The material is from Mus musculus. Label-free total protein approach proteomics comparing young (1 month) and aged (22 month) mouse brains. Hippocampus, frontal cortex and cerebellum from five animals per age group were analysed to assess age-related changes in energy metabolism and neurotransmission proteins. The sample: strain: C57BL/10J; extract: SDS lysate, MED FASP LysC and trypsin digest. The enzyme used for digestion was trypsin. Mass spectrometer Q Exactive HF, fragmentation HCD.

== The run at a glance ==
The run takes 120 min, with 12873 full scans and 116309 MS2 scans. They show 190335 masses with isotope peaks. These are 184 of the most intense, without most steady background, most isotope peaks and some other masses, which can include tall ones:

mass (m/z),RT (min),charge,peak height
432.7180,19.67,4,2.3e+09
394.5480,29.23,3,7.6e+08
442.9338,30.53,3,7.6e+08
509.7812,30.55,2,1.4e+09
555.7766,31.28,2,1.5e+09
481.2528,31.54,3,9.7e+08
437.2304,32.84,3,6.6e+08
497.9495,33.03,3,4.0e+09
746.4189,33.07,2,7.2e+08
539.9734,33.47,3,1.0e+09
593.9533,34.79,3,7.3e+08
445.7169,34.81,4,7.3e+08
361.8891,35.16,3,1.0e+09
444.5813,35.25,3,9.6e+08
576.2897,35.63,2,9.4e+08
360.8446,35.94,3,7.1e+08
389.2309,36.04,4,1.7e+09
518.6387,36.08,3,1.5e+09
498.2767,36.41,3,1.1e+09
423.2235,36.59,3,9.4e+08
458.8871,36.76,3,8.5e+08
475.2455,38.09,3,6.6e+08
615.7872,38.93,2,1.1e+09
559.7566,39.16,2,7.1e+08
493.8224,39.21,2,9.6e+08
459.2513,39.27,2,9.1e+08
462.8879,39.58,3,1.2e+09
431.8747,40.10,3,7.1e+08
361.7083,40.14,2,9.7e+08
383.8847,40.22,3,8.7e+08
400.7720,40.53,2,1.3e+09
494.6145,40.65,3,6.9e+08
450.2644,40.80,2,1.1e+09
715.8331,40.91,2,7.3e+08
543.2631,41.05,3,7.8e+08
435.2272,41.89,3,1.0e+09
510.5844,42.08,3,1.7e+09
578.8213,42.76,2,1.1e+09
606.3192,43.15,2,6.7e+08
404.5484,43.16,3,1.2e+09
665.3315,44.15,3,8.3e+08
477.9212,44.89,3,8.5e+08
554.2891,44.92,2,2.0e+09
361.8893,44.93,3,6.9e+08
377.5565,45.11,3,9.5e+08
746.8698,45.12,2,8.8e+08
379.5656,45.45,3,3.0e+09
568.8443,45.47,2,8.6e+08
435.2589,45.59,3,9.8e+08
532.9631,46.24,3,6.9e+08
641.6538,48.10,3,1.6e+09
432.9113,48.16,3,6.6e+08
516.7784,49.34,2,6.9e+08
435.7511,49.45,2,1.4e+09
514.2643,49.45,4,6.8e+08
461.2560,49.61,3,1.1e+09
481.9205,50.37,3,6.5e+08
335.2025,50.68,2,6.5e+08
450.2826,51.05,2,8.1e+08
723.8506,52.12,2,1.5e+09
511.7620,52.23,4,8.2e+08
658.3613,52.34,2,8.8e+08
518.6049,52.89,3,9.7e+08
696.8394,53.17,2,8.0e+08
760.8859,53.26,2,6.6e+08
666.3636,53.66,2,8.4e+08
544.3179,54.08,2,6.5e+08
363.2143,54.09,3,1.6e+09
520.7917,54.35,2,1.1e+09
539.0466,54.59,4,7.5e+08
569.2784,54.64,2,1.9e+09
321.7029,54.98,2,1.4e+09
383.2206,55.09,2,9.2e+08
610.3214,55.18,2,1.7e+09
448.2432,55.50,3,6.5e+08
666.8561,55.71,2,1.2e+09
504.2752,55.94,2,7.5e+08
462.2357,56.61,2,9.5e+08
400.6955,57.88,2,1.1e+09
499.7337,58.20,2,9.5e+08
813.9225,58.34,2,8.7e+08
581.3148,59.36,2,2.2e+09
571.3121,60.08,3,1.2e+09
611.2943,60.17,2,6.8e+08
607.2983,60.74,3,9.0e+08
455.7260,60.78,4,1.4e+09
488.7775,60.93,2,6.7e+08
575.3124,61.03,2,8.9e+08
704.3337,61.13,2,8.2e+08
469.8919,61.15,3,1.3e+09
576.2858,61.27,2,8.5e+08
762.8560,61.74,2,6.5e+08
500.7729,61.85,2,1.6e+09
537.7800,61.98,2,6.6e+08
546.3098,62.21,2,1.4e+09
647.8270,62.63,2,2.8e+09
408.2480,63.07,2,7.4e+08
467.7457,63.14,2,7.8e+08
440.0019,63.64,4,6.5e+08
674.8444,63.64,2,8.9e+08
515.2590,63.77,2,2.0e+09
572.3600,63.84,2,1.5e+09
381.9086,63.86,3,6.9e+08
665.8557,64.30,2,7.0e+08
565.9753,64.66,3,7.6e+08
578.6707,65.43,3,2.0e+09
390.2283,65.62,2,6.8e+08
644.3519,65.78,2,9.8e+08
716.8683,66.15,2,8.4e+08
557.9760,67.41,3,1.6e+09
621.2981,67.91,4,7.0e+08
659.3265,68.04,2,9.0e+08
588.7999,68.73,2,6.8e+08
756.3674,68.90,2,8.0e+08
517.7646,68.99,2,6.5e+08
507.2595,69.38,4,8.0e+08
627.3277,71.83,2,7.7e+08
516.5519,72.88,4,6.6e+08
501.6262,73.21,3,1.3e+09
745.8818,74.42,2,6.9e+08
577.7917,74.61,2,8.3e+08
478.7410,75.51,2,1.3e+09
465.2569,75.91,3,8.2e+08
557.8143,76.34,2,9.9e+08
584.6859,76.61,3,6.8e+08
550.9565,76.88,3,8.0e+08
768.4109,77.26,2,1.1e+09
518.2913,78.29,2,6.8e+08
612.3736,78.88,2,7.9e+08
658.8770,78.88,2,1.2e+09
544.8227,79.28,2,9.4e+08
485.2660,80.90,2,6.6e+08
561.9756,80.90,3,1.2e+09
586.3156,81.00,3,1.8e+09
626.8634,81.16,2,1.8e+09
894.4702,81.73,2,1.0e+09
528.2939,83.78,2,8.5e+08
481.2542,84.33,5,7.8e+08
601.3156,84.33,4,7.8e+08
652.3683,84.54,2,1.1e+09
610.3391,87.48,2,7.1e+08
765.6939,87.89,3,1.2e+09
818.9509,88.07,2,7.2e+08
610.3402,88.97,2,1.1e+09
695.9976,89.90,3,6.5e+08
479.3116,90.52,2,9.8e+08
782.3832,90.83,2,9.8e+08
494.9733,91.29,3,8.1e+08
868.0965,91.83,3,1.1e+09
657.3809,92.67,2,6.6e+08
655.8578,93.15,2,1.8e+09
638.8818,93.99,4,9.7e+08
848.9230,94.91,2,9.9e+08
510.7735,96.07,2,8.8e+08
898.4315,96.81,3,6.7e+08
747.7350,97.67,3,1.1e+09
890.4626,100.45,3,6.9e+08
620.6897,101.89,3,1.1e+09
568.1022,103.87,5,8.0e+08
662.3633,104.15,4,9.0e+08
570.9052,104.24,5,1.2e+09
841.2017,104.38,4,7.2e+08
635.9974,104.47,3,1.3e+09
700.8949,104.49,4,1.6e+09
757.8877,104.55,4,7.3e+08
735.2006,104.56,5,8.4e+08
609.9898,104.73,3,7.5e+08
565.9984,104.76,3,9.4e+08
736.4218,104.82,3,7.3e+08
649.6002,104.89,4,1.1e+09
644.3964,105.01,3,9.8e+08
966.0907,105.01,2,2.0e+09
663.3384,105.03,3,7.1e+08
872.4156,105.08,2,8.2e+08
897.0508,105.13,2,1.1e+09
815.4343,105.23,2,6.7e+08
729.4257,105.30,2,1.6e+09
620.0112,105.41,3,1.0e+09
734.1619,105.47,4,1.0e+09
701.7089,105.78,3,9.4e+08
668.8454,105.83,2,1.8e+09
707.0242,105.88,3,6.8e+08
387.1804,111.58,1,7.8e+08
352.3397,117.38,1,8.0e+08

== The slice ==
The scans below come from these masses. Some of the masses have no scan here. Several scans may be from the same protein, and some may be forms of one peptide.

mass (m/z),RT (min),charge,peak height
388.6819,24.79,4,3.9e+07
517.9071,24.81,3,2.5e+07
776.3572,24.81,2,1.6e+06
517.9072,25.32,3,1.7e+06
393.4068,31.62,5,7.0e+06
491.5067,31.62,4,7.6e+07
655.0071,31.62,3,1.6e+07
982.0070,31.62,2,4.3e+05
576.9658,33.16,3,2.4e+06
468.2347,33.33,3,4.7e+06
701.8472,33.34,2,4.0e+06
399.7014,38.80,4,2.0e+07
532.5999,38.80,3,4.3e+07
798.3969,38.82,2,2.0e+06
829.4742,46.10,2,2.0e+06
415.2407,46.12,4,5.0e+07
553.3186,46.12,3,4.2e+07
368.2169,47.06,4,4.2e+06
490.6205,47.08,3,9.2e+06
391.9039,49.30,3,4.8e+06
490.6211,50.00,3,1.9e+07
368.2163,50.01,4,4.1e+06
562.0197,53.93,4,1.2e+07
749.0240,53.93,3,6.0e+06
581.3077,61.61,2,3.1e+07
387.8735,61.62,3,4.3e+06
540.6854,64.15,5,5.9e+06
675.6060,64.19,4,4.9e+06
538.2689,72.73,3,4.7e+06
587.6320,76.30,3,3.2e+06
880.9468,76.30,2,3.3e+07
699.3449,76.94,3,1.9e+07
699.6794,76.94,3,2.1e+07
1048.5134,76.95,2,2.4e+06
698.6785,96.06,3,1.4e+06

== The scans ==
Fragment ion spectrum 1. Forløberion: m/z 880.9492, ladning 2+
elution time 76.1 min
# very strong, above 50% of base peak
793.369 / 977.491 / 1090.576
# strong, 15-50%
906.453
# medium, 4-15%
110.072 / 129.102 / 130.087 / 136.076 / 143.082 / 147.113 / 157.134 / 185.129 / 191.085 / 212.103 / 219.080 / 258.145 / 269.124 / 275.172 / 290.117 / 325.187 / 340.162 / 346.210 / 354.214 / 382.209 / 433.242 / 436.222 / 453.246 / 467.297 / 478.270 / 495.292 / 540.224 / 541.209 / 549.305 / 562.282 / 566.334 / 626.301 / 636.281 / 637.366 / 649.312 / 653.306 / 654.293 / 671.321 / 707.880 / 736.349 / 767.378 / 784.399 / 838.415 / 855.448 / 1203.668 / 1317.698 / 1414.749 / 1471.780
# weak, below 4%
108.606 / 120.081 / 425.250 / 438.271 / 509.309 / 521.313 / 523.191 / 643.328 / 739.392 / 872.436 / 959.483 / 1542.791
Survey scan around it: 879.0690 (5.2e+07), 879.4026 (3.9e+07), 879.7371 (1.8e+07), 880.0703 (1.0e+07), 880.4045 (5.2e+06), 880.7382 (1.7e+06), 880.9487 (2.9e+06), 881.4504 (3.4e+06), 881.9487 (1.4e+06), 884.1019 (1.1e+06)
Peptide: SMAGPNLIAIGSSESAQK, probability 0.99
Protein: N(G),N(G)-dimethylarginine dimethylaminohydrolase 1 (Ddah1, Q9CWS0)
Assigned peaks: {"129.10": "y1-18", "130.09": "y1-17", "147.11": "y1", "157.13": "internal-IA-28", "185.13": "internal-IA", "191.09": "a2", "212.10": "internal-PN", "219.08": "b2", "258.15": "y2-17", "269.12": "internal-GPN", "275.17": "y2", "290.12": "b3", "325.19": "internal-PNL", "340.16": "internal-AGPN", "346.21": "y3", "382.21": "internal-GPNL", "433.24": "y4", "438.27": "internal-PNLI", "509.31": "internal-PNLIA", "540.22": "b6-18", "541.21": "b6-17", "562.28": "y5", "643.33": "a7", "649.31": "y6", "653.31": "b7-18", "654.29": "b7-17", "671.32": "b7", "707.88": "y14^2+", "736.35": "y7", "767.38": "b8-17", "784.40": "b8", "793.37": "y8", "838.42": "b9-17", "855.45": "b9", "872.44": "precursor-17^2+", "906.45": "y9", "959.48": "y10-18", "977.49": "y10", "1090.58": "y11", "1203.67": "y12", "1317.70": "y13", "1414.75": "y14", "1471.78": "y15", "1542.79": "y16"}

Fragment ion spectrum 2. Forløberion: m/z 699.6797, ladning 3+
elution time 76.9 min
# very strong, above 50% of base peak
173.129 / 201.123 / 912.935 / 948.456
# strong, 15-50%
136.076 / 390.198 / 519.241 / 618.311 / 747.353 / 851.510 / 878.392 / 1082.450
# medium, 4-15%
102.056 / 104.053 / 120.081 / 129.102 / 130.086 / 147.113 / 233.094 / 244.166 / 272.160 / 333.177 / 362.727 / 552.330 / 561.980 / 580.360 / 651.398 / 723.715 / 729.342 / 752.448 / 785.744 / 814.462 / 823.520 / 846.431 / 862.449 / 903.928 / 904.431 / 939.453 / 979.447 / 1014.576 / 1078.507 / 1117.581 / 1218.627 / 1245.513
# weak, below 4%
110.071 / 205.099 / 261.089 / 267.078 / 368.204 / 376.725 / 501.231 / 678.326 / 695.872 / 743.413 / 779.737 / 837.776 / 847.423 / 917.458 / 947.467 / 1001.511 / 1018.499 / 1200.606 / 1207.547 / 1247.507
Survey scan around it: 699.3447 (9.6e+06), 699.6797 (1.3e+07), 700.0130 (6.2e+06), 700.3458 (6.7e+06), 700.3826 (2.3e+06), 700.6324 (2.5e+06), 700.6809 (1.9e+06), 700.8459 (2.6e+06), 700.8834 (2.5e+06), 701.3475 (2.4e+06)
Peptide: SLAPNRIVYCTMEVEGGEK via the M+1 peak, probability 0.99
Protein: Calcium-dependent secretion activator 1 (Cadps, Q80TJ1)
Assigned peaks: {"102.06": "imm. E", "104.05": "imm. M", "129.10": "y1-18", "130.09": "y1-17", "136.08": "imm. Y", "147.11": "y1", "173.13": "a2", "201.12": "b2", "205.10": "internal-TM-28", "233.09": "internal-TM", "244.17": "a3", "261.09": "internal-ME", "267.08": "internal-YC", "272.16": "b3", "333.18": "y3", "368.20": "internal-PNR", "376.73": "b7^2+", "390.20": "y4", "501.23": "y5-18", "519.24": "y5", "580.36": "internal-PNRIV", "618.31": "y6", "729.34": "y13^2+", "747.35": "y7", "752.45": "b7", "823.52": "a8", "851.51": "b8", "878.39": "y8", "903.93": "y16-18^2+", "904.43": "y16-17^2+", "912.94": "y16^2+", "939.45": "y17-18^2+", "948.46": "y17^2+", "979.45": "y9", "1014.58": "b9", "1082.45": "y10", "1117.58": "b10", "1218.63": "b11", "1245.51": "y11"}

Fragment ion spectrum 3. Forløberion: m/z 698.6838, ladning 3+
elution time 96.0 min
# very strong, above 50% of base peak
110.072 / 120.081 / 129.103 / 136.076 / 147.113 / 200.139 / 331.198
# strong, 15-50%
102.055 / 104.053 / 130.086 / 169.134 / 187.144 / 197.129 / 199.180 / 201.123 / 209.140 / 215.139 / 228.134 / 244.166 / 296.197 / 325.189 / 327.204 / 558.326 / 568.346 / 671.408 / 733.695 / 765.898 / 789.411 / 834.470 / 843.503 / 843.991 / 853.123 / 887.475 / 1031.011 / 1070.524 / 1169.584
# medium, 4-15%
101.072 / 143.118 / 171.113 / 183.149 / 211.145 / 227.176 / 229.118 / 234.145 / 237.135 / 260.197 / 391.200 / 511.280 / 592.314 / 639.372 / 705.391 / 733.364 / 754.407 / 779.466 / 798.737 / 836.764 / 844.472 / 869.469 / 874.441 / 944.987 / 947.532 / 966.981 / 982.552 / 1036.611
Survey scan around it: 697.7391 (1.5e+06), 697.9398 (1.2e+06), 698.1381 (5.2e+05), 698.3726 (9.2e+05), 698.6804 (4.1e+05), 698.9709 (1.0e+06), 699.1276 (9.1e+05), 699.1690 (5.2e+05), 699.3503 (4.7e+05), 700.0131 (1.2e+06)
Peptide: LTVPDDM(+15.99)AANCIYLNIPSK, probability 0.90
Protein: N(G),N(G)-dimethylarginine dimethylaminohydrolase 1 (Ddah1, Q9CWS0)
Assigned peaks: {"104.05": "imm. M", "129.10": "y1-18", "130.09": "y1-17", "136.08": "imm. Y", "147.11": "y1", "187.14": "a2", "197.13": "b2-18", "215.14": "b2", "234.15": "y2", "296.20": "b3-18", "325.19": "internal-NIP", "327.20": "y6-18^2+", "331.20": "y3", "391.20": "internal-YLN", "558.33": "y5", "671.41": "y6", "834.47": "y7"}

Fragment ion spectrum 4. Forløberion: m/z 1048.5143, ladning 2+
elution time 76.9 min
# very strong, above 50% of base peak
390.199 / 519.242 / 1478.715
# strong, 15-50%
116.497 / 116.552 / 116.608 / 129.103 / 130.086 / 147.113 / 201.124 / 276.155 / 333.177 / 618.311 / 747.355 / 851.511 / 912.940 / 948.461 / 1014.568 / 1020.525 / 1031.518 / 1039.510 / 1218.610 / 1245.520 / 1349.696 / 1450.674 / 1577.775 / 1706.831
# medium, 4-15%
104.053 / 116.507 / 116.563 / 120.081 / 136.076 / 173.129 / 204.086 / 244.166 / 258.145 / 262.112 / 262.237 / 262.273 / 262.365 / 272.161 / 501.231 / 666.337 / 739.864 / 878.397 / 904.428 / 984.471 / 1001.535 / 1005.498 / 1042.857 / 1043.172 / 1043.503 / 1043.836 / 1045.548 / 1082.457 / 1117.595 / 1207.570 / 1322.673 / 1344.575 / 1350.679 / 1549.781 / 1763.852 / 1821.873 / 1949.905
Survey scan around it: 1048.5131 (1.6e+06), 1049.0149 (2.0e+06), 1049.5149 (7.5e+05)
Peptide: SLAPNRIVYCTMEVEGGEK, probability 0.99
Protein: Calcium-dependent secretion activator 1 (Cadps, Q80TJ1)
Assigned peaks: {"104.05": "imm. M", "129.10": "y1-18", "130.09": "y1-17", "136.08": "imm. Y", "147.11": "y1", "173.13": "a2", "201.12": "b2", "244.17": "a3", "258.15": "y2-18", "272.16": "b3", "276.16": "y2", "333.18": "y3", "390.20": "y4", "501.23": "y5-18", "519.24": "y5", "618.31": "y6", "666.34": "b12-18^2+", "739.86": "b13^2+", "747.36": "y7", "851.51": "b8", "878.40": "y8", "904.43": "y16-17^2+", "912.94": "y16^2+", "948.46": "y17^2+", "1014.57": "b9", "1039.51": "precursor-18^2+", "1082.46": "y10", "1117.60": "b10", "1245.52": "y11", "1344.58": "y12", "1349.70": "b12", "1478.72": "b13", "1549.78": "a14", "1577.78": "b14", "1706.83": "b15", "1763.85": "b16", "1949.91": "b18"}

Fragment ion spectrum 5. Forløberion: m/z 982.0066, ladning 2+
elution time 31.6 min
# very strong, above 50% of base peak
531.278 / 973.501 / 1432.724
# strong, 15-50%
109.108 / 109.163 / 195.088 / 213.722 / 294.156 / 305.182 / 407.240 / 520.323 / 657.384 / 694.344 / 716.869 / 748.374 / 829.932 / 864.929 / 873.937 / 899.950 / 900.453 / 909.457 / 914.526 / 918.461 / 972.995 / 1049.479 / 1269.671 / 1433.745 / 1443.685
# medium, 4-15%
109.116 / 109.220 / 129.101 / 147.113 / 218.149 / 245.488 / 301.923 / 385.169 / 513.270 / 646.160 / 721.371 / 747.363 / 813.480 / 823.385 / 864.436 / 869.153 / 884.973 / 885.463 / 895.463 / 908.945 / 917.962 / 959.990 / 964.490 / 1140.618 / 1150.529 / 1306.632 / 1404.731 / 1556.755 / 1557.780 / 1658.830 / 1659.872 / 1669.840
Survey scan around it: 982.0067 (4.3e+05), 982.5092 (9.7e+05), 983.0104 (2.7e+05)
Peptide: GHVLLHRTPEEYPESAK, probability 0.99
Protein: N(G),N(G)-dimethylarginine dimethylaminohydrolase 1 (Ddah1, Q9CWS0)
Assigned peaks: {"129.10": "y1-18", "147.11": "y1", "195.09": "b2", "218.15": "y2", "294.16": "b3", "305.18": "y3", "385.17": "internal-PESA", "407.24": "b4", "513.27": "y5-18", "520.32": "b5", "531.28": "y5", "657.38": "b6", "694.34": "y6", "716.87": "b12^2+", "813.48": "b7", "823.39": "y7", "864.44": "b15-18^2+", "864.93": "b15-17^2+", "884.97": "y15^2+", "899.95": "b16-18^2+", "900.45": "b16-18^2+ iso1", "908.95": "b16^2+", "914.53": "b8", "973.00": "precursor-18^2+", "973.50": "precursor-17^2+", "1049.48": "y9", "1140.62": "b10", "1150.53": "y10", "1269.67": "b11", "1306.63": "y11", "1404.73": "a12", "1432.72": "b12", "1443.69": "y12", "1556.76": "y13", "1658.83": "b14", "1669.84": "y14"}

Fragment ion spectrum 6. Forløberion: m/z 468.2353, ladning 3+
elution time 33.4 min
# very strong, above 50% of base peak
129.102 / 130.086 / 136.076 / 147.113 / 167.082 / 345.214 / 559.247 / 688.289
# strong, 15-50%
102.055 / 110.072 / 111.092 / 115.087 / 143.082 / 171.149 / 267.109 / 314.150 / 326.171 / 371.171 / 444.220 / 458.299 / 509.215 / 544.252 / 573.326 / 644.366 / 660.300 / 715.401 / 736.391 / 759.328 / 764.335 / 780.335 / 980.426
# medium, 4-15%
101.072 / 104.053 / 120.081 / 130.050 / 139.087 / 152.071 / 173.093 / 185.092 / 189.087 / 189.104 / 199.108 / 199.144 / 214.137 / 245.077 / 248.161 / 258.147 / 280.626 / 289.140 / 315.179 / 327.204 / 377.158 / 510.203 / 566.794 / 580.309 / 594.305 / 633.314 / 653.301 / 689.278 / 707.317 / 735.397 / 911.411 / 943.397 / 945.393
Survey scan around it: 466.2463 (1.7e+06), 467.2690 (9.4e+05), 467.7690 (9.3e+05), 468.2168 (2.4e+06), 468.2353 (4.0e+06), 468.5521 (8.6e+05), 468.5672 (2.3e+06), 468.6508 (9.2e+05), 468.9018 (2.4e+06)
Peptide: RSAEDEAADLPTK, probability 0.99
Protein: PEST proteolytic signal-containing nuclear protein (Pcnp, Q6P8I4)
Assigned peaks: {"102.06": "imm. E", "129.10": "y1-18", "130.09": "y1-17", "147.11": "y1", "248.16": "y2", "315.18": "b3", "326.17": "internal-DLP", "327.20": "y3-18", "345.21": "y3", "444.22": "b4", "458.30": "y4", "559.25": "b5", "573.33": "y5", "644.37": "y6", "660.30": "a6", "688.29": "b6", "715.40": "y7", "759.33": "b7", "945.39": "b9"}

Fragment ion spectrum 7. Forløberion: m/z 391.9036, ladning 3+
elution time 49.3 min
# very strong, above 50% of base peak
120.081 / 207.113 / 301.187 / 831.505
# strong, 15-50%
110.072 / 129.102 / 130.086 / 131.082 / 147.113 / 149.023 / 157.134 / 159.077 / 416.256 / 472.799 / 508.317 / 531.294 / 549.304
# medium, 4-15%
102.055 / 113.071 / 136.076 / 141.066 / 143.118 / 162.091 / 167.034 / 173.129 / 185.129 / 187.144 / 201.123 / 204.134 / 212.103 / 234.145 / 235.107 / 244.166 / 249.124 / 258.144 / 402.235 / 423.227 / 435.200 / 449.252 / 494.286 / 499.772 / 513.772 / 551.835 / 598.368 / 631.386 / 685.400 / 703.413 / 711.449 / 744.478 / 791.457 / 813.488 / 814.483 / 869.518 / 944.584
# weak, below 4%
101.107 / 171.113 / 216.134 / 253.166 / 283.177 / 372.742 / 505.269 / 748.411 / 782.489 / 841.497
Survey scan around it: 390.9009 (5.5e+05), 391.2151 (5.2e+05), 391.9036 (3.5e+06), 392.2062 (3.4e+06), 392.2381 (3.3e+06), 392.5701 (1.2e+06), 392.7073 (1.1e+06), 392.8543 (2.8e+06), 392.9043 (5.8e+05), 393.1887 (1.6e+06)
Peptide: ASAISIRLGASK, probability 0.99
Protein: PEST proteolytic signal-containing nuclear protein (Pcnp, Q6P8I4)
Assigned peaks: {"101.11": "imm. K", "129.10": "y1-18", "130.09": "y1-17", "131.08": "a2", "141.07": "b2-18", "147.11": "y1", "159.08": "b2", "212.10": "b3-18", "216.13": "y2-18", "234.15": "y2", "372.74": "y7^2+", "416.26": "y8^2+", "472.80": "y9^2+", "508.32": "y10^2+", "551.84": "y11^2+", "631.39": "y6", "744.48": "y7", "813.49": "y8-18", "814.48": "y8-17", "831.51": "y8", "869.52": "b9", "944.58": "y9"}

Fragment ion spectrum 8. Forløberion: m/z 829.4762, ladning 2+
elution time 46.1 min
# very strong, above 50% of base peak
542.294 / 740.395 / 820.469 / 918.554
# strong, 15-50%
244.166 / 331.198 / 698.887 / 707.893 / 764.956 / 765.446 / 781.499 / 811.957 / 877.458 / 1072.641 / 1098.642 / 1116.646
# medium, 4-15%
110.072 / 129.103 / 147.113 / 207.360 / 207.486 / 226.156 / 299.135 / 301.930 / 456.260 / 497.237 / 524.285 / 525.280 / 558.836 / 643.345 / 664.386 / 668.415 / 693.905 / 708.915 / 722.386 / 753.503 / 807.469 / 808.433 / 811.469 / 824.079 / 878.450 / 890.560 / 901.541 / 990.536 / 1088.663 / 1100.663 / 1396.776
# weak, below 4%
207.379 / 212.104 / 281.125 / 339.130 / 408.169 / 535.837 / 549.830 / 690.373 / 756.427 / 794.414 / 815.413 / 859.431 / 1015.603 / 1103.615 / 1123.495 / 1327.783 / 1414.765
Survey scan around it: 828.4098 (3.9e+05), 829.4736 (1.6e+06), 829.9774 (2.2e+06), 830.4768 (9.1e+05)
Peptide: ELGRVILHPTPNSPK, probability 0.99
Protein: Calcium-dependent secretion activator 1 (Cadps, Q80TJ1)
Assigned peaks: {"110.07": "imm. H", "129.10": "y1-18", "147.11": "y1", "212.10": "internal-PN", "226.16": "y2-18", "244.17": "y2", "281.13": "internal-PNS-18", "299.14": "internal-PNS", "331.20": "y3", "456.26": "b4", "497.24": "internal-PTPNS", "524.29": "y5-18", "542.29": "y5", "549.83": "b10-18^2+", "558.84": "b10^2+", "643.35": "y6", "664.39": "b12^2+", "668.42": "b6", "698.89": "b13-18^2+", "707.89": "b13^2+", "722.39": "y7-18", "740.40": "y7", "753.50": "a7", "756.43": "b14^2+", "764.96": "y14^2+", "781.50": "b7", "820.47": "precursor-18^2+", "859.43": "y8-18", "877.46": "y8", "890.56": "a8", "901.54": "b8-17", "918.55": "b8", "990.54": "y9", "1015.60": "b9", "1088.66": "a10", "1098.64": "b10-18", "1103.62": "y10", "1116.65": "b10", "1396.78": "b13-18", "1414.77": "b13"}

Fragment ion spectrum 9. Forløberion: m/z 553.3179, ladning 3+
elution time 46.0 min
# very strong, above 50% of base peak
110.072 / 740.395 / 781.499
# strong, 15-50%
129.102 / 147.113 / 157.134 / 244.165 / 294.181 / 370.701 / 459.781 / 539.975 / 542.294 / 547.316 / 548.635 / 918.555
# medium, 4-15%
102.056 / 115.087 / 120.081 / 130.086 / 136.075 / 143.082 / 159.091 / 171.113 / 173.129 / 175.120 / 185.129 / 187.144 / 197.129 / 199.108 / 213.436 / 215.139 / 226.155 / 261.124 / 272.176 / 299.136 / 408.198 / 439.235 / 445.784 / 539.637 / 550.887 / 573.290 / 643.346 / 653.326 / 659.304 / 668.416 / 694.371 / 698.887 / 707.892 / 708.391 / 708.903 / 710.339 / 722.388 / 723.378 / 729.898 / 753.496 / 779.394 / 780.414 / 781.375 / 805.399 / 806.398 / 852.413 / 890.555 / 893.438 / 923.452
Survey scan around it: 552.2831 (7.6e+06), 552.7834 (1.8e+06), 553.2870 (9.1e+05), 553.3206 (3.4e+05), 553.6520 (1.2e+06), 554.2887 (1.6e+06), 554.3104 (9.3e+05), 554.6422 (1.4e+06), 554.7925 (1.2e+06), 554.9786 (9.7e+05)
Same neutral mass as scan 8, in a different charge state and at about the same time. Recurring here: scan 8's b7, b8, b13^2+, y1, y2, y5, y6 and y7.
Peptide: ELGRVILHPTPNSPK, probability 0.99
Protein: Calcium-dependent secretion activator 1 (Cadps, Q80TJ1)
Assigned peaks: {"102.06": "a1", "110.07": "imm. H", "129.10": "y1-18", "130.09": "y1-17", "147.11": "y1", "171.11": "internal-LG", "199.11": "internal-PT", "215.14": "a2", "226.16": "y2-18", "244.17": "y2", "299.14": "internal-PNS", "370.70": "y7^2+", "439.24": "y8^2+", "459.78": "b8^2+", "542.29": "y5", "547.32": "precursor-18^3+", "643.35": "y6", "668.42": "b6", "698.89": "b13-18^2+", "707.89": "b13^2+", "708.39": "b13^2+ iso1", "722.39": "y7-18", "723.38": "y7-17", "740.40": "y7", "753.50": "a7", "781.50": "b7", "890.56": "a8", "918.56": "b8"}

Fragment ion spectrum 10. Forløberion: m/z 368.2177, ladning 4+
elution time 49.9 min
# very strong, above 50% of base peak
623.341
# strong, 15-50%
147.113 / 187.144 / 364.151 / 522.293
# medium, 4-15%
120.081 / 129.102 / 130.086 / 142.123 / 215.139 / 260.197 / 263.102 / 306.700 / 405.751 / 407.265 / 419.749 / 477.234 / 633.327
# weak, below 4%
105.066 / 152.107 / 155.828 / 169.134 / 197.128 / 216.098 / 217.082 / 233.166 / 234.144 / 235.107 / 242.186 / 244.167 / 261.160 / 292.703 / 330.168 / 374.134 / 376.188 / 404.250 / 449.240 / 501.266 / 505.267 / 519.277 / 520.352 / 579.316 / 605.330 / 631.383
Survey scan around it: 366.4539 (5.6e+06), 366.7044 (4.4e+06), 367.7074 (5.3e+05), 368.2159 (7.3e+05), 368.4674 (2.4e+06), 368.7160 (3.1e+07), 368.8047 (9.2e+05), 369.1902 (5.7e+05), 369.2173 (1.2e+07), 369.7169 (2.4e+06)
Peptide: RVRSLPEIDGLSK, probability 0.99
Protein: Calcium-dependent secretion activator 1 (Cadps, Q80TJ1) (or a close relative)
Assigned peaks: {"120.08": "b2-17^2+", "129.10": "y1-18", "130.09": "y1-17", "147.11": "y1", "234.14": "y2", "306.70": "b5^2+", "404.25": "y4", "419.75": "b7^2+", "501.27": "y5-18", "519.28": "y5"}

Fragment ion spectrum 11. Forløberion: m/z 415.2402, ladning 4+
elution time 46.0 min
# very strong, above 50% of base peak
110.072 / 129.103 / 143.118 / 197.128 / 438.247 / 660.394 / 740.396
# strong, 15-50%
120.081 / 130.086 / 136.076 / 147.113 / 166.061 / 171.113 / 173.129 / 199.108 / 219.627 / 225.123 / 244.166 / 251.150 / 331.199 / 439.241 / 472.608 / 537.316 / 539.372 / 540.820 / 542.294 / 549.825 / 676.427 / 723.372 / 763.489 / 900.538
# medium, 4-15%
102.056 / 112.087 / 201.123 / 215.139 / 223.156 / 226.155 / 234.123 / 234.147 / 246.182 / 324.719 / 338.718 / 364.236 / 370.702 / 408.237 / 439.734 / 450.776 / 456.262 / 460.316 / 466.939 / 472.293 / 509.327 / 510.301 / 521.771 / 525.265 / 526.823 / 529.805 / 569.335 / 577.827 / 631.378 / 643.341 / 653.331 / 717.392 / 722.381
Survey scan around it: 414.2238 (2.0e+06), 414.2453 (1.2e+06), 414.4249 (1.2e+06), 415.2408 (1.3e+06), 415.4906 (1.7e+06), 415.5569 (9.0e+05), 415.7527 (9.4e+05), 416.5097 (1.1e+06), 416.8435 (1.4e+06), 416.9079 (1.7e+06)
Same neutral mass as scan 9, at another charge and at about the same time. Shared peaks include scan 9's y1, y2, y5, y6, y7 and y7^2+.
Peptide: ELGRVILHPTPNSPK, probability 0.99
Protein: Calcium-dependent secretion activator 1 (Cadps, Q80TJ1)
Assigned peaks: {"102.06": "a1", "110.07": "imm. H", "112.09": "imm. R-17", "129.10": "y1-18", "130.09": "y1-17", "143.12": "internal-LG-28", "147.11": "y1", "171.11": "internal-LG", "199.11": "internal-PT", "215.14": "a2", "219.63": "b4-18^2+", "223.16": "internal-LH-28", "225.12": "b2-18", "226.16": "y2-18", "244.17": "y2", "251.15": "internal-LH", "331.20": "y3", "364.24": "internal-ILH", "370.70": "y7^2+", "438.25": "b4-18", "450.78": "b8-18^2+", "456.26": "b4", "472.61": "y13^3+", "510.30": "y14^3+", "525.27": "y5-17", "537.32": "b5-18", "542.29": "y5", "549.83": "b10-18^2+", "643.34": "y6", "722.38": "y7-18", "723.37": "y7-17", "740.40": "y7", "763.49": "b7-18", "900.54": "b8-18"}

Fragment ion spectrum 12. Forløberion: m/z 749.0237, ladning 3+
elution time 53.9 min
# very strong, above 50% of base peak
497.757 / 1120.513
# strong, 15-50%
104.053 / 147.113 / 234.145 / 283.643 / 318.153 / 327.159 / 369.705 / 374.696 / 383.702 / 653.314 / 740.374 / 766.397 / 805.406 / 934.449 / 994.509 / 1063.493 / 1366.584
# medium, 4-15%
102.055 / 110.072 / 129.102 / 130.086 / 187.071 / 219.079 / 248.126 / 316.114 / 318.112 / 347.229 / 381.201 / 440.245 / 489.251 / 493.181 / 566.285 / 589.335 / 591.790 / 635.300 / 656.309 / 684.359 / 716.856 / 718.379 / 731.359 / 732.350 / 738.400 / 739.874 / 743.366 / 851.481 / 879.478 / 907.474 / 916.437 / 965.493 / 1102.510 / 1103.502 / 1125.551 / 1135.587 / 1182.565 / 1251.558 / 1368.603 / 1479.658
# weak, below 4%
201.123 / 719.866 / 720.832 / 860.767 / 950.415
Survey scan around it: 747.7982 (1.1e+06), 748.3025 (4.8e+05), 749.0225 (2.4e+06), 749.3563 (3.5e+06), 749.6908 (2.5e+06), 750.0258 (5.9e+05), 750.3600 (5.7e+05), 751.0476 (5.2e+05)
Peptide: RSHNASIIDMGEESENQLSK, probability 0.99
Protein: Calcium-dependent secretion activator 1 (Cadps, Q80TJ1)
Assigned peaks: {"102.06": "imm. E", "104.05": "imm. M", "110.07": "imm. H", "129.10": "y1-18", "130.09": "y1-17", "147.11": "y1", "187.07": "internal-GE", "201.12": "internal-SI", "234.15": "y2", "248.13": "b4^2+", "283.64": "b5^2+", "316.11": "internal-GEE", "318.11": "internal-MGE", "318.15": "b6-18^2+", "327.16": "b6^2+", "347.23": "y3", "374.70": "b7-18^2+", "381.20": "b3", "383.70": "b7^2+", "440.25": "b8^2+", "489.25": "b9-17^2+", "497.76": "b9^2+", "566.29": "b5", "589.34": "y5", "591.79": "b11^2+", "635.30": "b6-18", "653.31": "b6", "656.31": "b12^2+", "718.38": "y6", "720.83": "b13^2+", "738.40": "a7", "766.40": "b7", "805.41": "y7", "851.48": "a8", "879.48": "b8", "916.44": "y8-18", "934.45": "y8", "994.51": "b9", "1063.49": "y9", "1102.51": "y10-18", "1103.50": "y10-17", "1120.51": "y10", "1125.55": "b10", "1182.57": "b11", "1251.56": "y11", "1366.58": "y12", "1479.66": "y13"}

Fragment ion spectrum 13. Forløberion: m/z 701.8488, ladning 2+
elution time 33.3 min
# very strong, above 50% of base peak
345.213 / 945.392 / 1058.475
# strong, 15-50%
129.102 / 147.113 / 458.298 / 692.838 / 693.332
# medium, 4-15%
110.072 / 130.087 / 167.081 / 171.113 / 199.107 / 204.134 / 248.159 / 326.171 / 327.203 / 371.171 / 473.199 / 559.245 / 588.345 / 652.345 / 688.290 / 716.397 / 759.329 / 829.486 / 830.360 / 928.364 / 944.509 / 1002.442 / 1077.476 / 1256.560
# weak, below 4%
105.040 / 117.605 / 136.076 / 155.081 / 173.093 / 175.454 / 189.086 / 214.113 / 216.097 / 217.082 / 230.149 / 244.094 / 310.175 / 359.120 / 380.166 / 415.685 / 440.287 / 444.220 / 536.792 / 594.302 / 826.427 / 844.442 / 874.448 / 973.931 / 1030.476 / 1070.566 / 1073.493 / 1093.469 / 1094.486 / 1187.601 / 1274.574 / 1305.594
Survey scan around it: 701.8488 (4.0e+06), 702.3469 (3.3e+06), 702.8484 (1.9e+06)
Same neutral mass as scan 6, at another charge and at about the same time. Shared peaks include that scan's b5, b6, b7, b9, y1, y2, y3 and y4.
Peptide: RSAEDEAADLPTK, probability 0.99
Protein: PEST proteolytic signal-containing nuclear protein (Pcnp, Q6P8I4)
Assigned peaks: {"129.10": "y1-18", "130.09": "y1-17", "147.11": "y1", "171.11": "internal-PT-28", "199.11": "internal-PT", "230.15": "y2-18", "248.16": "y2", "326.17": "internal-DLP", "327.20": "y3-18", "345.21": "y3", "380.17": "b7^2+", "415.69": "b8^2+", "440.29": "y4-18", "444.22": "b4", "458.30": "y4", "473.20": "b9^2+", "559.25": "b5", "688.29": "b6", "692.84": "precursor-18^2+", "693.33": "precursor-17^2+", "759.33": "b7", "826.43": "y8-18", "830.36": "b8", "844.44": "y8", "928.36": "b9-17", "945.39": "b9", "1030.48": "a10", "1058.48": "b10"}

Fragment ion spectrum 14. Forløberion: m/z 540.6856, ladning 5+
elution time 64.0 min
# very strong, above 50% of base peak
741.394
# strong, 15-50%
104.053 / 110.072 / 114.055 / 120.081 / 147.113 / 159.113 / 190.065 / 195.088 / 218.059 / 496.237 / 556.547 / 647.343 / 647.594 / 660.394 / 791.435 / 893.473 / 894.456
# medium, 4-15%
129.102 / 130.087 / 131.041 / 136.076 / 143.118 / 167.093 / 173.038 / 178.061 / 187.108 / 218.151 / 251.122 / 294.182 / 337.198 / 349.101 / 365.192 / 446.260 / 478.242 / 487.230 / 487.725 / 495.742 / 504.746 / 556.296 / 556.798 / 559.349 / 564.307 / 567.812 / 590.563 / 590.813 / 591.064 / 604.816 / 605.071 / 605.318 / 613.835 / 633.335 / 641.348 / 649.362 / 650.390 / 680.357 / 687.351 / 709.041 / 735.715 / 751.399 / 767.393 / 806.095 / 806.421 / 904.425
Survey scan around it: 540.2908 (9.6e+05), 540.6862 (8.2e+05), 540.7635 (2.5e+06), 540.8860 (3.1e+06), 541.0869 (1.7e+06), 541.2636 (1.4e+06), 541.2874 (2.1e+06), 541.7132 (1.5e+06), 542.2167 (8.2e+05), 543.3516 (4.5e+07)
Peptide: (+42.01)-AGLGHPSAFGRATHAVVRAPPESLCR, probability 0.90
Protein: N(G),N(G)-dimethylarginine dimethylaminohydrolase 1 (Ddah1, Q9CWS0)
Assigned peaks: {"110.07": "imm. H", "114.06": "b1", "120.08": "imm. F", "365.19": "b11^3+", "478.24": "b5", "564.31": "y10^2+", "605.32": "y11-17^2+", "613.84": "y11^2+", "633.34": "b13^2+", "649.36": "y12^2+", "709.04": "y20^3+", "741.39": "b22^3+", "806.10": "y23^3+"}

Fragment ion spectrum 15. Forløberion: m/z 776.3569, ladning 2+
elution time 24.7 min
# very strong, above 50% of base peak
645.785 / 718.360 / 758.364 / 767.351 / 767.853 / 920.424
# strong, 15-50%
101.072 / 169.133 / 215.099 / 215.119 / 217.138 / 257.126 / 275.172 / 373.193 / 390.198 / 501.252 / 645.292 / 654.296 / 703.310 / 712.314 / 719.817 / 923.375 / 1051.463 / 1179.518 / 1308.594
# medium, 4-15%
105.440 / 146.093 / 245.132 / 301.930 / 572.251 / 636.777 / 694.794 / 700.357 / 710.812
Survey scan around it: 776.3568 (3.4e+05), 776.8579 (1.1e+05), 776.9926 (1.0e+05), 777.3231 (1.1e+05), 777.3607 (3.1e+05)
Peptide: IMQQMSDHRYDK, probability 0.99
Protein: N(G),N(G)-dimethylarginine dimethylaminohydrolase 1 (Ddah1, Q9CWS0)
Assigned peaks: {"101.07": "imm. Q", "217.14": "a2", "245.13": "b2", "257.13": "internal-QQ", "373.19": "b3", "501.25": "b4", "636.78": "b10-18^2+", "645.29": "y10-18^2+", "645.79": "b10^2+", "654.30": "y10^2+", "694.79": "b11-17^2+", "700.36": "y5-18", "703.31": "b11^2+", "710.81": "y11-18^2+", "718.36": "y5", "719.82": "y11^2+", "767.35": "precursor-18^2+", "767.85": "precursor-17^2+", "920.42": "y7", "1051.46": "y8", "1179.52": "y9"}

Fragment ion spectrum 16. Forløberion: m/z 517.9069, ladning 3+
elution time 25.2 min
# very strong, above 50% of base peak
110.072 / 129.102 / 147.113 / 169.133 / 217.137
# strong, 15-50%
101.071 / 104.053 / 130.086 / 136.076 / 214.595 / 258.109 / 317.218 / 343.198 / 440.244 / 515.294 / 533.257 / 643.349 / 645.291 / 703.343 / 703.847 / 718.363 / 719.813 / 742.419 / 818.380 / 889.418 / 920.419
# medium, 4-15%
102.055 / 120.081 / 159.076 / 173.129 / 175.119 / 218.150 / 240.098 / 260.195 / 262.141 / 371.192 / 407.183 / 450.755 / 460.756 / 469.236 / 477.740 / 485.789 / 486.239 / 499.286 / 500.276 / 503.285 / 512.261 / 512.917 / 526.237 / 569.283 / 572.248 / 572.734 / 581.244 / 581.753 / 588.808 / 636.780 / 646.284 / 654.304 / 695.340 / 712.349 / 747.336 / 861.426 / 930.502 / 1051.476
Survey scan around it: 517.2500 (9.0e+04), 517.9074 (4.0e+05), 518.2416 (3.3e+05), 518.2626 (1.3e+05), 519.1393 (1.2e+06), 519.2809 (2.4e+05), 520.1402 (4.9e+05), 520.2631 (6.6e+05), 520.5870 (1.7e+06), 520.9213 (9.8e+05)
The same neutral mass as scan 15, in a different charge state. Recurring here: scan 15's y5, y7, y8, y10^2+ and y11^2+.
Peptide: IMQQMSDHRYDK, probability 0.99
Protein: N(G),N(G)-dimethylarginine dimethylaminohydrolase 1 (Ddah1, Q9CWS0)
Assigned peaks: {"101.07": "imm. Q", "104.05": "imm. M", "110.07": "imm. H", "129.10": "y1-18", "130.09": "y1-17", "136.08": "imm. Y", "147.11": "y1", "217.14": "a2", "262.14": "y2", "526.24": "y8^2+", "581.75": "y9-17^2+", "636.78": "b10-18^2+", "645.29": "y10-18^2+", "654.30": "y10^2+", "718.36": "y5", "719.81": "y11^2+", "920.42": "y7", "1051.48": "y8"}

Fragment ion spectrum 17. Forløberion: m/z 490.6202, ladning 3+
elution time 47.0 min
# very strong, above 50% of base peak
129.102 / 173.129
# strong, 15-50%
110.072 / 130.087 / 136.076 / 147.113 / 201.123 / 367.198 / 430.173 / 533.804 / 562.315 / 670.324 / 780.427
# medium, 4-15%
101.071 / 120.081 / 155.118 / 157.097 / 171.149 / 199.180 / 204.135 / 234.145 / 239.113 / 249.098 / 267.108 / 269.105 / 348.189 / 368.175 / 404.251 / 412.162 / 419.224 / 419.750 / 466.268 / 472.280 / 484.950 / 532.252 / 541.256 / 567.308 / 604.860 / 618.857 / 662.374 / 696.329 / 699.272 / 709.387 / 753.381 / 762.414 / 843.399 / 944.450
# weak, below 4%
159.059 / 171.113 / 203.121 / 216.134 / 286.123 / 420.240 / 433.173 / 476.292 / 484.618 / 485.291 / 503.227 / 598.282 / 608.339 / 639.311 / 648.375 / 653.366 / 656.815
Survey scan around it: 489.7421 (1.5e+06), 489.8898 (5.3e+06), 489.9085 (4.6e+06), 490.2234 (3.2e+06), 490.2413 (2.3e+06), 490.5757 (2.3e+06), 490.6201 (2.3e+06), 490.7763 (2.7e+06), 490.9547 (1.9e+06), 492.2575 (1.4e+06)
The same neutral mass as scan 10, at another charge, but 3 min earlier. Shared peaks include that scan's b7^2+, y1, y2 and y4.
Peptide: RVRSLPEIDGLSK, probability 0.99
Protein: Calcium-dependent secretion activator 1 (Cadps, Q80TJ1) (or a close relative)
Assigned peaks: {"120.08": "b2-17^2+", "129.10": "y1-18", "130.09": "y1-17", "147.11": "y1", "216.13": "y2-18", "234.15": "y2", "404.25": "y4", "419.75": "b7^2+", "476.29": "b8^2+", "484.62": "precursor-18^3+", "484.95": "precursor-17^3+", "533.80": "b9^2+", "562.32": "b10^2+", "618.86": "b11^2+", "648.38": "y12-18^2+", "653.37": "b12-18^2+", "662.37": "b12^2+"}
Another precursor seems to contribute: GVVMHTFGGYANSK (3+, m/z 489.91): b2 157.10, y3 348.19, y4 419.22, y6 639.31, y7 696.33, y8 843.40, y9 944.45

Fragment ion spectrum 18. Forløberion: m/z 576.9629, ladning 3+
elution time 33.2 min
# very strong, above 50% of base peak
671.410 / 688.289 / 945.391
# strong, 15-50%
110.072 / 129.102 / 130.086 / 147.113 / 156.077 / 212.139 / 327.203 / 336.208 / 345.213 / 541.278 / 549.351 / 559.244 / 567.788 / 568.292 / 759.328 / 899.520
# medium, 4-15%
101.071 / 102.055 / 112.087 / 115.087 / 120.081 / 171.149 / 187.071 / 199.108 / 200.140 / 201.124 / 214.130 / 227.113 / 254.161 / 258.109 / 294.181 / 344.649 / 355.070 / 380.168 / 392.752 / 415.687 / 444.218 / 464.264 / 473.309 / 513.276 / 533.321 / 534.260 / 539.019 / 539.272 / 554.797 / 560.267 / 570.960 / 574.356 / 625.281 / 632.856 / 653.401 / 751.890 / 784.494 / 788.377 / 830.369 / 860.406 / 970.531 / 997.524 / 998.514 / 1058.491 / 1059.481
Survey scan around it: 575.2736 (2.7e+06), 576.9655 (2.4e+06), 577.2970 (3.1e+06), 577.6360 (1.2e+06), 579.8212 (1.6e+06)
Relative to scan 6, the neutral mass is about 326.18 Da heavier. Shared peaks include scan 6's b4, b5, b6, b7, b9, y1 and y3. Moved by the same mass: scan 6's y2 to 574.36 (y5 here), y4 to 784.49 (y7 here), y5 to 899.52 (y8 here).
Peptide: RSAEDEAADLPTKPTK, probability 0.99
Protein: PEST proteolytic signal-containing nuclear protein (Pcnp, Q6P8I4)
Assigned peaks: {"102.06": "imm. E", "112.09": "imm. R-17", "129.10": "y1-18", "130.09": "y1-17", "147.11": "y1", "187.07": "internal-AD", "199.11": "internal-PT", "227.11": "b2-17", "258.11": "internal-AAD", "327.20": "y3-18", "336.21": "y6^2+", "344.65": "b6^2+", "345.21": "y3", "380.17": "b7^2+", "392.75": "y7^2+", "415.69": "b8^2+", "444.22": "b4", "473.31": "y4", "559.24": "b5", "570.96": "precursor-18^3+", "574.36": "y5", "653.40": "y6-18", "671.41": "y6", "688.29": "b6", "759.33": "b7", "784.49": "y7", "830.37": "b8", "899.52": "y8", "945.39": "b9"}

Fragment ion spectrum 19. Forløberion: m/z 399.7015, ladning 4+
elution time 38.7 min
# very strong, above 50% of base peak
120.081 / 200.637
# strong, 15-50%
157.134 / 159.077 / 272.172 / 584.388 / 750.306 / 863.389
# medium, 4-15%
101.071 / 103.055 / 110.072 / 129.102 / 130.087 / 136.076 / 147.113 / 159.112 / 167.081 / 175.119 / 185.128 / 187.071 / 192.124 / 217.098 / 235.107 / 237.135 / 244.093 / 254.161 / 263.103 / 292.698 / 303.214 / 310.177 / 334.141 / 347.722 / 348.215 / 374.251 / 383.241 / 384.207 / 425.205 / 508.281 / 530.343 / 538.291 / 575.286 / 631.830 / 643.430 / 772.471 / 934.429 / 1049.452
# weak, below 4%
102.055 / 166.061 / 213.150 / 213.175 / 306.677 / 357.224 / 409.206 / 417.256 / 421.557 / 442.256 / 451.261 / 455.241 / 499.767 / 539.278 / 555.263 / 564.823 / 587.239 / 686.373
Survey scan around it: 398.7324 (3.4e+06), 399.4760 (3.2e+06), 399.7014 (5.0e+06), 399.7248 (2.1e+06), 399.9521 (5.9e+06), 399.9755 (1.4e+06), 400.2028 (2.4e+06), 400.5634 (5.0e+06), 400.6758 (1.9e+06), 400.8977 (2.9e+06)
Peptide: FDAIYRGEEDPRK, probability 0.99
Protein: Calcium-dependent secretion activator 1 (Cadps, Q80TJ1)
Assigned peaks: {"102.06": "imm. E", "120.08": "imm. F", "129.10": "y1-18", "130.09": "y1-17", "136.08": "imm. Y", "147.11": "y1", "192.12": "y3-17^2+", "200.64": "y3^2+", "235.11": "a2", "263.10": "b2", "303.21": "y2", "334.14": "b3", "383.24": "y3-17", "421.56": "y10^3+", "575.29": "y9^2+", "631.83": "y10^2+"}

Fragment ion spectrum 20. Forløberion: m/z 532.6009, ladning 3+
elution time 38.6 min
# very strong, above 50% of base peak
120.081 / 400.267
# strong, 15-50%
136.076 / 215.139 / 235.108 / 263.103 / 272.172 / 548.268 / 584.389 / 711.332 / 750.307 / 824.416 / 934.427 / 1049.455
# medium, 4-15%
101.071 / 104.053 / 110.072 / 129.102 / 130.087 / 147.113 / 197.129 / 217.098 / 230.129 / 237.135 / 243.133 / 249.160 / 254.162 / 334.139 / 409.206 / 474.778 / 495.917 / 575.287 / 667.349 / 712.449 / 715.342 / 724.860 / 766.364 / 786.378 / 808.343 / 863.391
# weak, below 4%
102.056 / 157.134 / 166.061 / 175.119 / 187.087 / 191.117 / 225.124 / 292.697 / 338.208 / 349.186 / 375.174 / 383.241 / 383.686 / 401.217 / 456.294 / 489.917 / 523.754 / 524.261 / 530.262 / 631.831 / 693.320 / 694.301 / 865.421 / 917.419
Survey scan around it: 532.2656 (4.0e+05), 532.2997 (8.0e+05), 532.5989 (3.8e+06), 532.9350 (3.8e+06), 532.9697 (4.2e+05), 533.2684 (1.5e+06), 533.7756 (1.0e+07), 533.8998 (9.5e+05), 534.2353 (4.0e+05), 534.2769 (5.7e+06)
Same neutral mass as scan 19, in a different charge state and at about the same time. Shared peaks include scan 19's b2, b3, y1, y9^2+ and y10^2+.
Peptide: FDAIYRGEEDPRK, probability 0.99
Protein: Calcium-dependent secretion activator 1 (Cadps, Q80TJ1)
Assigned peaks: {"102.06": "imm. E", "120.08": "imm. F", "129.10": "y1-18", "130.09": "y1-17", "136.08": "imm. Y", "147.11": "y1", "235.11": "a2", "254.16": "internal-PR", "263.10": "b2", "334.14": "b3", "383.24": "y3-17", "400.27": "y3", "575.29": "y9^2+", "631.83": "y10^2+", "667.35": "y11^2+", "724.86": "y12^2+"}

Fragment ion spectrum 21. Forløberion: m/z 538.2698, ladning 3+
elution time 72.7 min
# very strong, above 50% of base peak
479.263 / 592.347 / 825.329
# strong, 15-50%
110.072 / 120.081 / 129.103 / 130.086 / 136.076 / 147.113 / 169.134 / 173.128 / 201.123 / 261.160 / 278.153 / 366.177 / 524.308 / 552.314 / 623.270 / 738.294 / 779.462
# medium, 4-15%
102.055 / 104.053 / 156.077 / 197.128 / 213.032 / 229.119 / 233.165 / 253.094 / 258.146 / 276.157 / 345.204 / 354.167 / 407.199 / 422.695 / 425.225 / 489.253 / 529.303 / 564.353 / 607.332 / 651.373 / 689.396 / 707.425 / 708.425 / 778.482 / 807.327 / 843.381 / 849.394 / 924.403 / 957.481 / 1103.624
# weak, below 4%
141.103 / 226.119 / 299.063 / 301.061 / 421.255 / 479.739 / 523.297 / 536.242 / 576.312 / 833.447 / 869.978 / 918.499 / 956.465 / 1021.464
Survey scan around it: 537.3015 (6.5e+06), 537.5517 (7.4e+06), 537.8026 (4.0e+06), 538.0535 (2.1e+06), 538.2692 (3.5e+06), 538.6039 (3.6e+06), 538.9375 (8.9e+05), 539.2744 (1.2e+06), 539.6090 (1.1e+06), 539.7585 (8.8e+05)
Peptide: DHLLIPVSN(+0.98)SEMEK, probability 0.99
Protein: N(G),N(G)-dimethylarginine dimethylaminohydrolase 1 (Ddah1, Q9CWS0)
Assigned peaks: {"102.06": "imm. E", "104.05": "imm. M", "110.07": "imm. H", "129.10": "y1-18", "130.09": "y1-17", "147.11": "y1", "169.13": "internal-PV-28", "197.13": "internal-PV", "253.09": "b2", "258.15": "y2-18", "276.16": "y2", "345.20": "b6^2+", "366.18": "b3", "407.20": "y3", "479.26": "b4", "536.24": "y4", "564.35": "a5", "592.35": "b5", "623.27": "y5", "689.40": "b6", "738.29": "y6", "807.33": "y7-18", "825.33": "y7", "924.40": "y8", "1021.46": "y9"}

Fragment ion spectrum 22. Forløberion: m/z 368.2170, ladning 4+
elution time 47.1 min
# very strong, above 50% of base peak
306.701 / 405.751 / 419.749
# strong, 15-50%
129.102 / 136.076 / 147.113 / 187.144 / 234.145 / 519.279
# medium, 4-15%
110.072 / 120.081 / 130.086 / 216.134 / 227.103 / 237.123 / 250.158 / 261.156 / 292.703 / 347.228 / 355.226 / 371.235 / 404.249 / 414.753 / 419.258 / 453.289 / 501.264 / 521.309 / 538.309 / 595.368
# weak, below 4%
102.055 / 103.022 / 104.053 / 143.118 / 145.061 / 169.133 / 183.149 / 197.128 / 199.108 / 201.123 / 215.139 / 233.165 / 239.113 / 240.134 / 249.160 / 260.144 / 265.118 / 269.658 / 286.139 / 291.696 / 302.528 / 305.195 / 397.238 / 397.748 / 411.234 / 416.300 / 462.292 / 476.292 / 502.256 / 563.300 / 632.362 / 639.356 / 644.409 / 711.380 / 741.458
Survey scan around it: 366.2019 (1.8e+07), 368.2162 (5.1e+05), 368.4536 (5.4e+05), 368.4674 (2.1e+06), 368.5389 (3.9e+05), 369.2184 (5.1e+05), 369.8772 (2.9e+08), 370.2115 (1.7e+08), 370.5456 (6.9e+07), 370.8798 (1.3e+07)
The same neutral mass as scan 17, at another charge and at about the same time. Shared peaks include that scan's b7^2+, b8^2+, y1, y2 and y4.
Peptide: RVRSLPEIDGLSK, probability 0.99
Protein: Calcium-dependent secretion activator 1 (Cadps, Q80TJ1) (or a close relative)
Assigned peaks: {"102.06": "imm. E", "120.08": "b2-17^2+", "129.10": "y1-18", "130.09": "y1-17", "147.11": "y1", "199.11": "internal-PE-28", "201.12": "internal-SL", "216.13": "y2-18", "227.10": "internal-PE", "234.15": "y2", "250.16": "b4^2+", "260.14": "y5^2+", "286.14": "internal-IDG", "306.70": "b5^2+", "347.23": "y3", "355.23": "b6^2+", "404.25": "y4", "411.23": "b7-17^2+", "419.75": "b7^2+", "476.29": "b8^2+", "501.26": "y5-18", "502.26": "y5-17", "519.28": "y5", "595.37": "b5-17", "632.36": "y6"}

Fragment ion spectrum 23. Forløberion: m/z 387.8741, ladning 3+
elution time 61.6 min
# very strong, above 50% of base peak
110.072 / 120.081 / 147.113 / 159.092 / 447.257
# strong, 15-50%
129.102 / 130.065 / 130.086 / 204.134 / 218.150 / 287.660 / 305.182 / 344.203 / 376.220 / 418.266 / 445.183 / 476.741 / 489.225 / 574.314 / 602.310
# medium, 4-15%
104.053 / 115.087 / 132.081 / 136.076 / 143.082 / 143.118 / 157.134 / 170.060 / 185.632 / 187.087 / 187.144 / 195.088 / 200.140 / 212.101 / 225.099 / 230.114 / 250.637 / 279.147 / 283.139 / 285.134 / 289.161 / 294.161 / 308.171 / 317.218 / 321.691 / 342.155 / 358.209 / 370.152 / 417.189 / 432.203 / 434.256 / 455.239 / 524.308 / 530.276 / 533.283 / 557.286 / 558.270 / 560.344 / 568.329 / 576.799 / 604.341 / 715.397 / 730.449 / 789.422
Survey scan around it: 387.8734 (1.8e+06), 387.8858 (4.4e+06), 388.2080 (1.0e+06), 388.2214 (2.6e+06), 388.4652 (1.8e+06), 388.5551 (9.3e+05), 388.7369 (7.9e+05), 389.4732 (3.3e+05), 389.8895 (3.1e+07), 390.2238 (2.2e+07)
Peptide: HSGYLWTIGK, probability 0.98
Protein: Calcium-dependent secretion activator 1 (Cadps, Q80TJ1)
Assigned peaks: {"110.07": "imm. H", "129.10": "y1-18", "130.09": "y1-17", "136.08": "imm. Y", "147.11": "y1", "159.09": "imm. W", "204.13": "y2", "225.10": "b2", "294.16": "y5-17^2+", "317.22": "y3", "417.19": "a4", "418.27": "y4", "445.18": "b4", "530.28": "a5", "558.27": "b5", "604.34": "y5"}
Another precursor seems to contribute: FFHGLLAASAK (3+, m/z 387.89): y2 218.15, y3 305.18, y4 376.22, b3 432.20, y5 447.26, b4 489.23, y6 560.34, b5 602.31, b6 715.40, y8 730.45

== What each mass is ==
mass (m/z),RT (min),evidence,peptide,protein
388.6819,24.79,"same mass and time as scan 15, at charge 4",IMQQMSDHRYDK,Ddah1
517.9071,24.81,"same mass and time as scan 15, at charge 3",IMQQMSDHRYDK,Ddah1
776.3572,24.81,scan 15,IMQQMSDHRYDK,Ddah1
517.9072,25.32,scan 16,IMQQMSDHRYDK,Ddah1
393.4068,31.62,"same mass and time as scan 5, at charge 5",GHVLLHRTPEEYPESAK,Ddah1
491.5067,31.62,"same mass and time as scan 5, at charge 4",GHVLLHRTPEEYPESAK,Ddah1
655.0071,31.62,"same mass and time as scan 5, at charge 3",GHVLLHRTPEEYPESAK,Ddah1
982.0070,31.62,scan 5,GHVLLHRTPEEYPESAK,Ddah1
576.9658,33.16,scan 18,RSAEDEAADLPTKPTK,Pcnp
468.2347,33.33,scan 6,RSAEDEAADLPTK,Pcnp
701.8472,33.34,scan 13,RSAEDEAADLPTK,Pcnp
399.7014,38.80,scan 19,FDAIYRGEEDPRK,Cadps
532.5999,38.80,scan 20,FDAIYRGEEDPRK,Cadps
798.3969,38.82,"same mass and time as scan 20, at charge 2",FDAIYRGEEDPRK,Cadps
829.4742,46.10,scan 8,ELGRVILHPTPNSPK,Cadps
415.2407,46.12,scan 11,ELGRVILHPTPNSPK,Cadps
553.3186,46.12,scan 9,ELGRVILHPTPNSPK,Cadps
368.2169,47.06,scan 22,RVRSLPEIDGLSK,Cadps (or a close relative)
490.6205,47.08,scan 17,RVRSLPEIDGLSK,Cadps (or a close relative)
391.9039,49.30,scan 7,ASAISIRLGASK,Pcnp
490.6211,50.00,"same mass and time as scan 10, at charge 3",RVRSLPEIDGLSK,Cadps (or a close relative)
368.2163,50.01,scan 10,RVRSLPEIDGLSK,Cadps (or a close relative)
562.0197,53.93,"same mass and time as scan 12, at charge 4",RSHNASIIDMGEESENQLSK,Cadps
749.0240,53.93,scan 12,RSHNASIIDMGEESENQLSK,Cadps
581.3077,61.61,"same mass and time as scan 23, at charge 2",HSGYLWTIGK,Cadps
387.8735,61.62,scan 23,HSGYLWTIGK,Cadps
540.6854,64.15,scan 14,(+42.01)-AGLGHPSAFGRATHAVVRAPPESLCR,Ddah1
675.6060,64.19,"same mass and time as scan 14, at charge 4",(+42.01)-AGLGHPSAFGRATHAVVRAPPESLCR,Ddah1
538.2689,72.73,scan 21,DHLLIPVSN(+0.98)SEMEK,Ddah1
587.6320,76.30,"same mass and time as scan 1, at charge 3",SMAGPNLIAIGSSESAQK,Ddah1
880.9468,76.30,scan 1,SMAGPNLIAIGSSESAQK,Ddah1
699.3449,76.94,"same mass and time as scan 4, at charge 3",SLAPNRIVYCTMEVEGGEK,Cadps
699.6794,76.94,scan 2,SLAPNRIVYCTMEVEGGEK via the M+1 peak,Cadps
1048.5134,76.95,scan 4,SLAPNRIVYCTMEVEGGEK,Cadps
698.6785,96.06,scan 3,LTVPDDM(+15.99)AANCIYLNIPSK,Ddah1

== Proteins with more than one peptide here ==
- Scans 1, 3, 5, 14, 15, 16 and 21: 6 peptides of N(G),N(G)-dimethylarginine dimethylaminohydrolase 1 (Ddah1, Q9CWS0). These scans cover residues 2-27, 179-196, 200-247 and 254-267 of its 285 residues.
- Scans 2, 4, 8, 9, 10, 11, 12, 17, 19, 20, 22 and 23: 6 peptides of Calcium-dependent secretion activator 1 (Cadps, Q80TJ1). These scans cover residues 216-228, 239-251, 370-389, 410-428, 474-488 and 522-531 of its 1355 residues. 1 of the peptides could also come from a close relative.
- Scans 6, 7, 13 and 18: 3 peptides of PEST proteolytic signal-containing nuclear protein (Pcnp, Q6P8I4). These scans cover residues 52-67 and 83-94 of its 178 residues.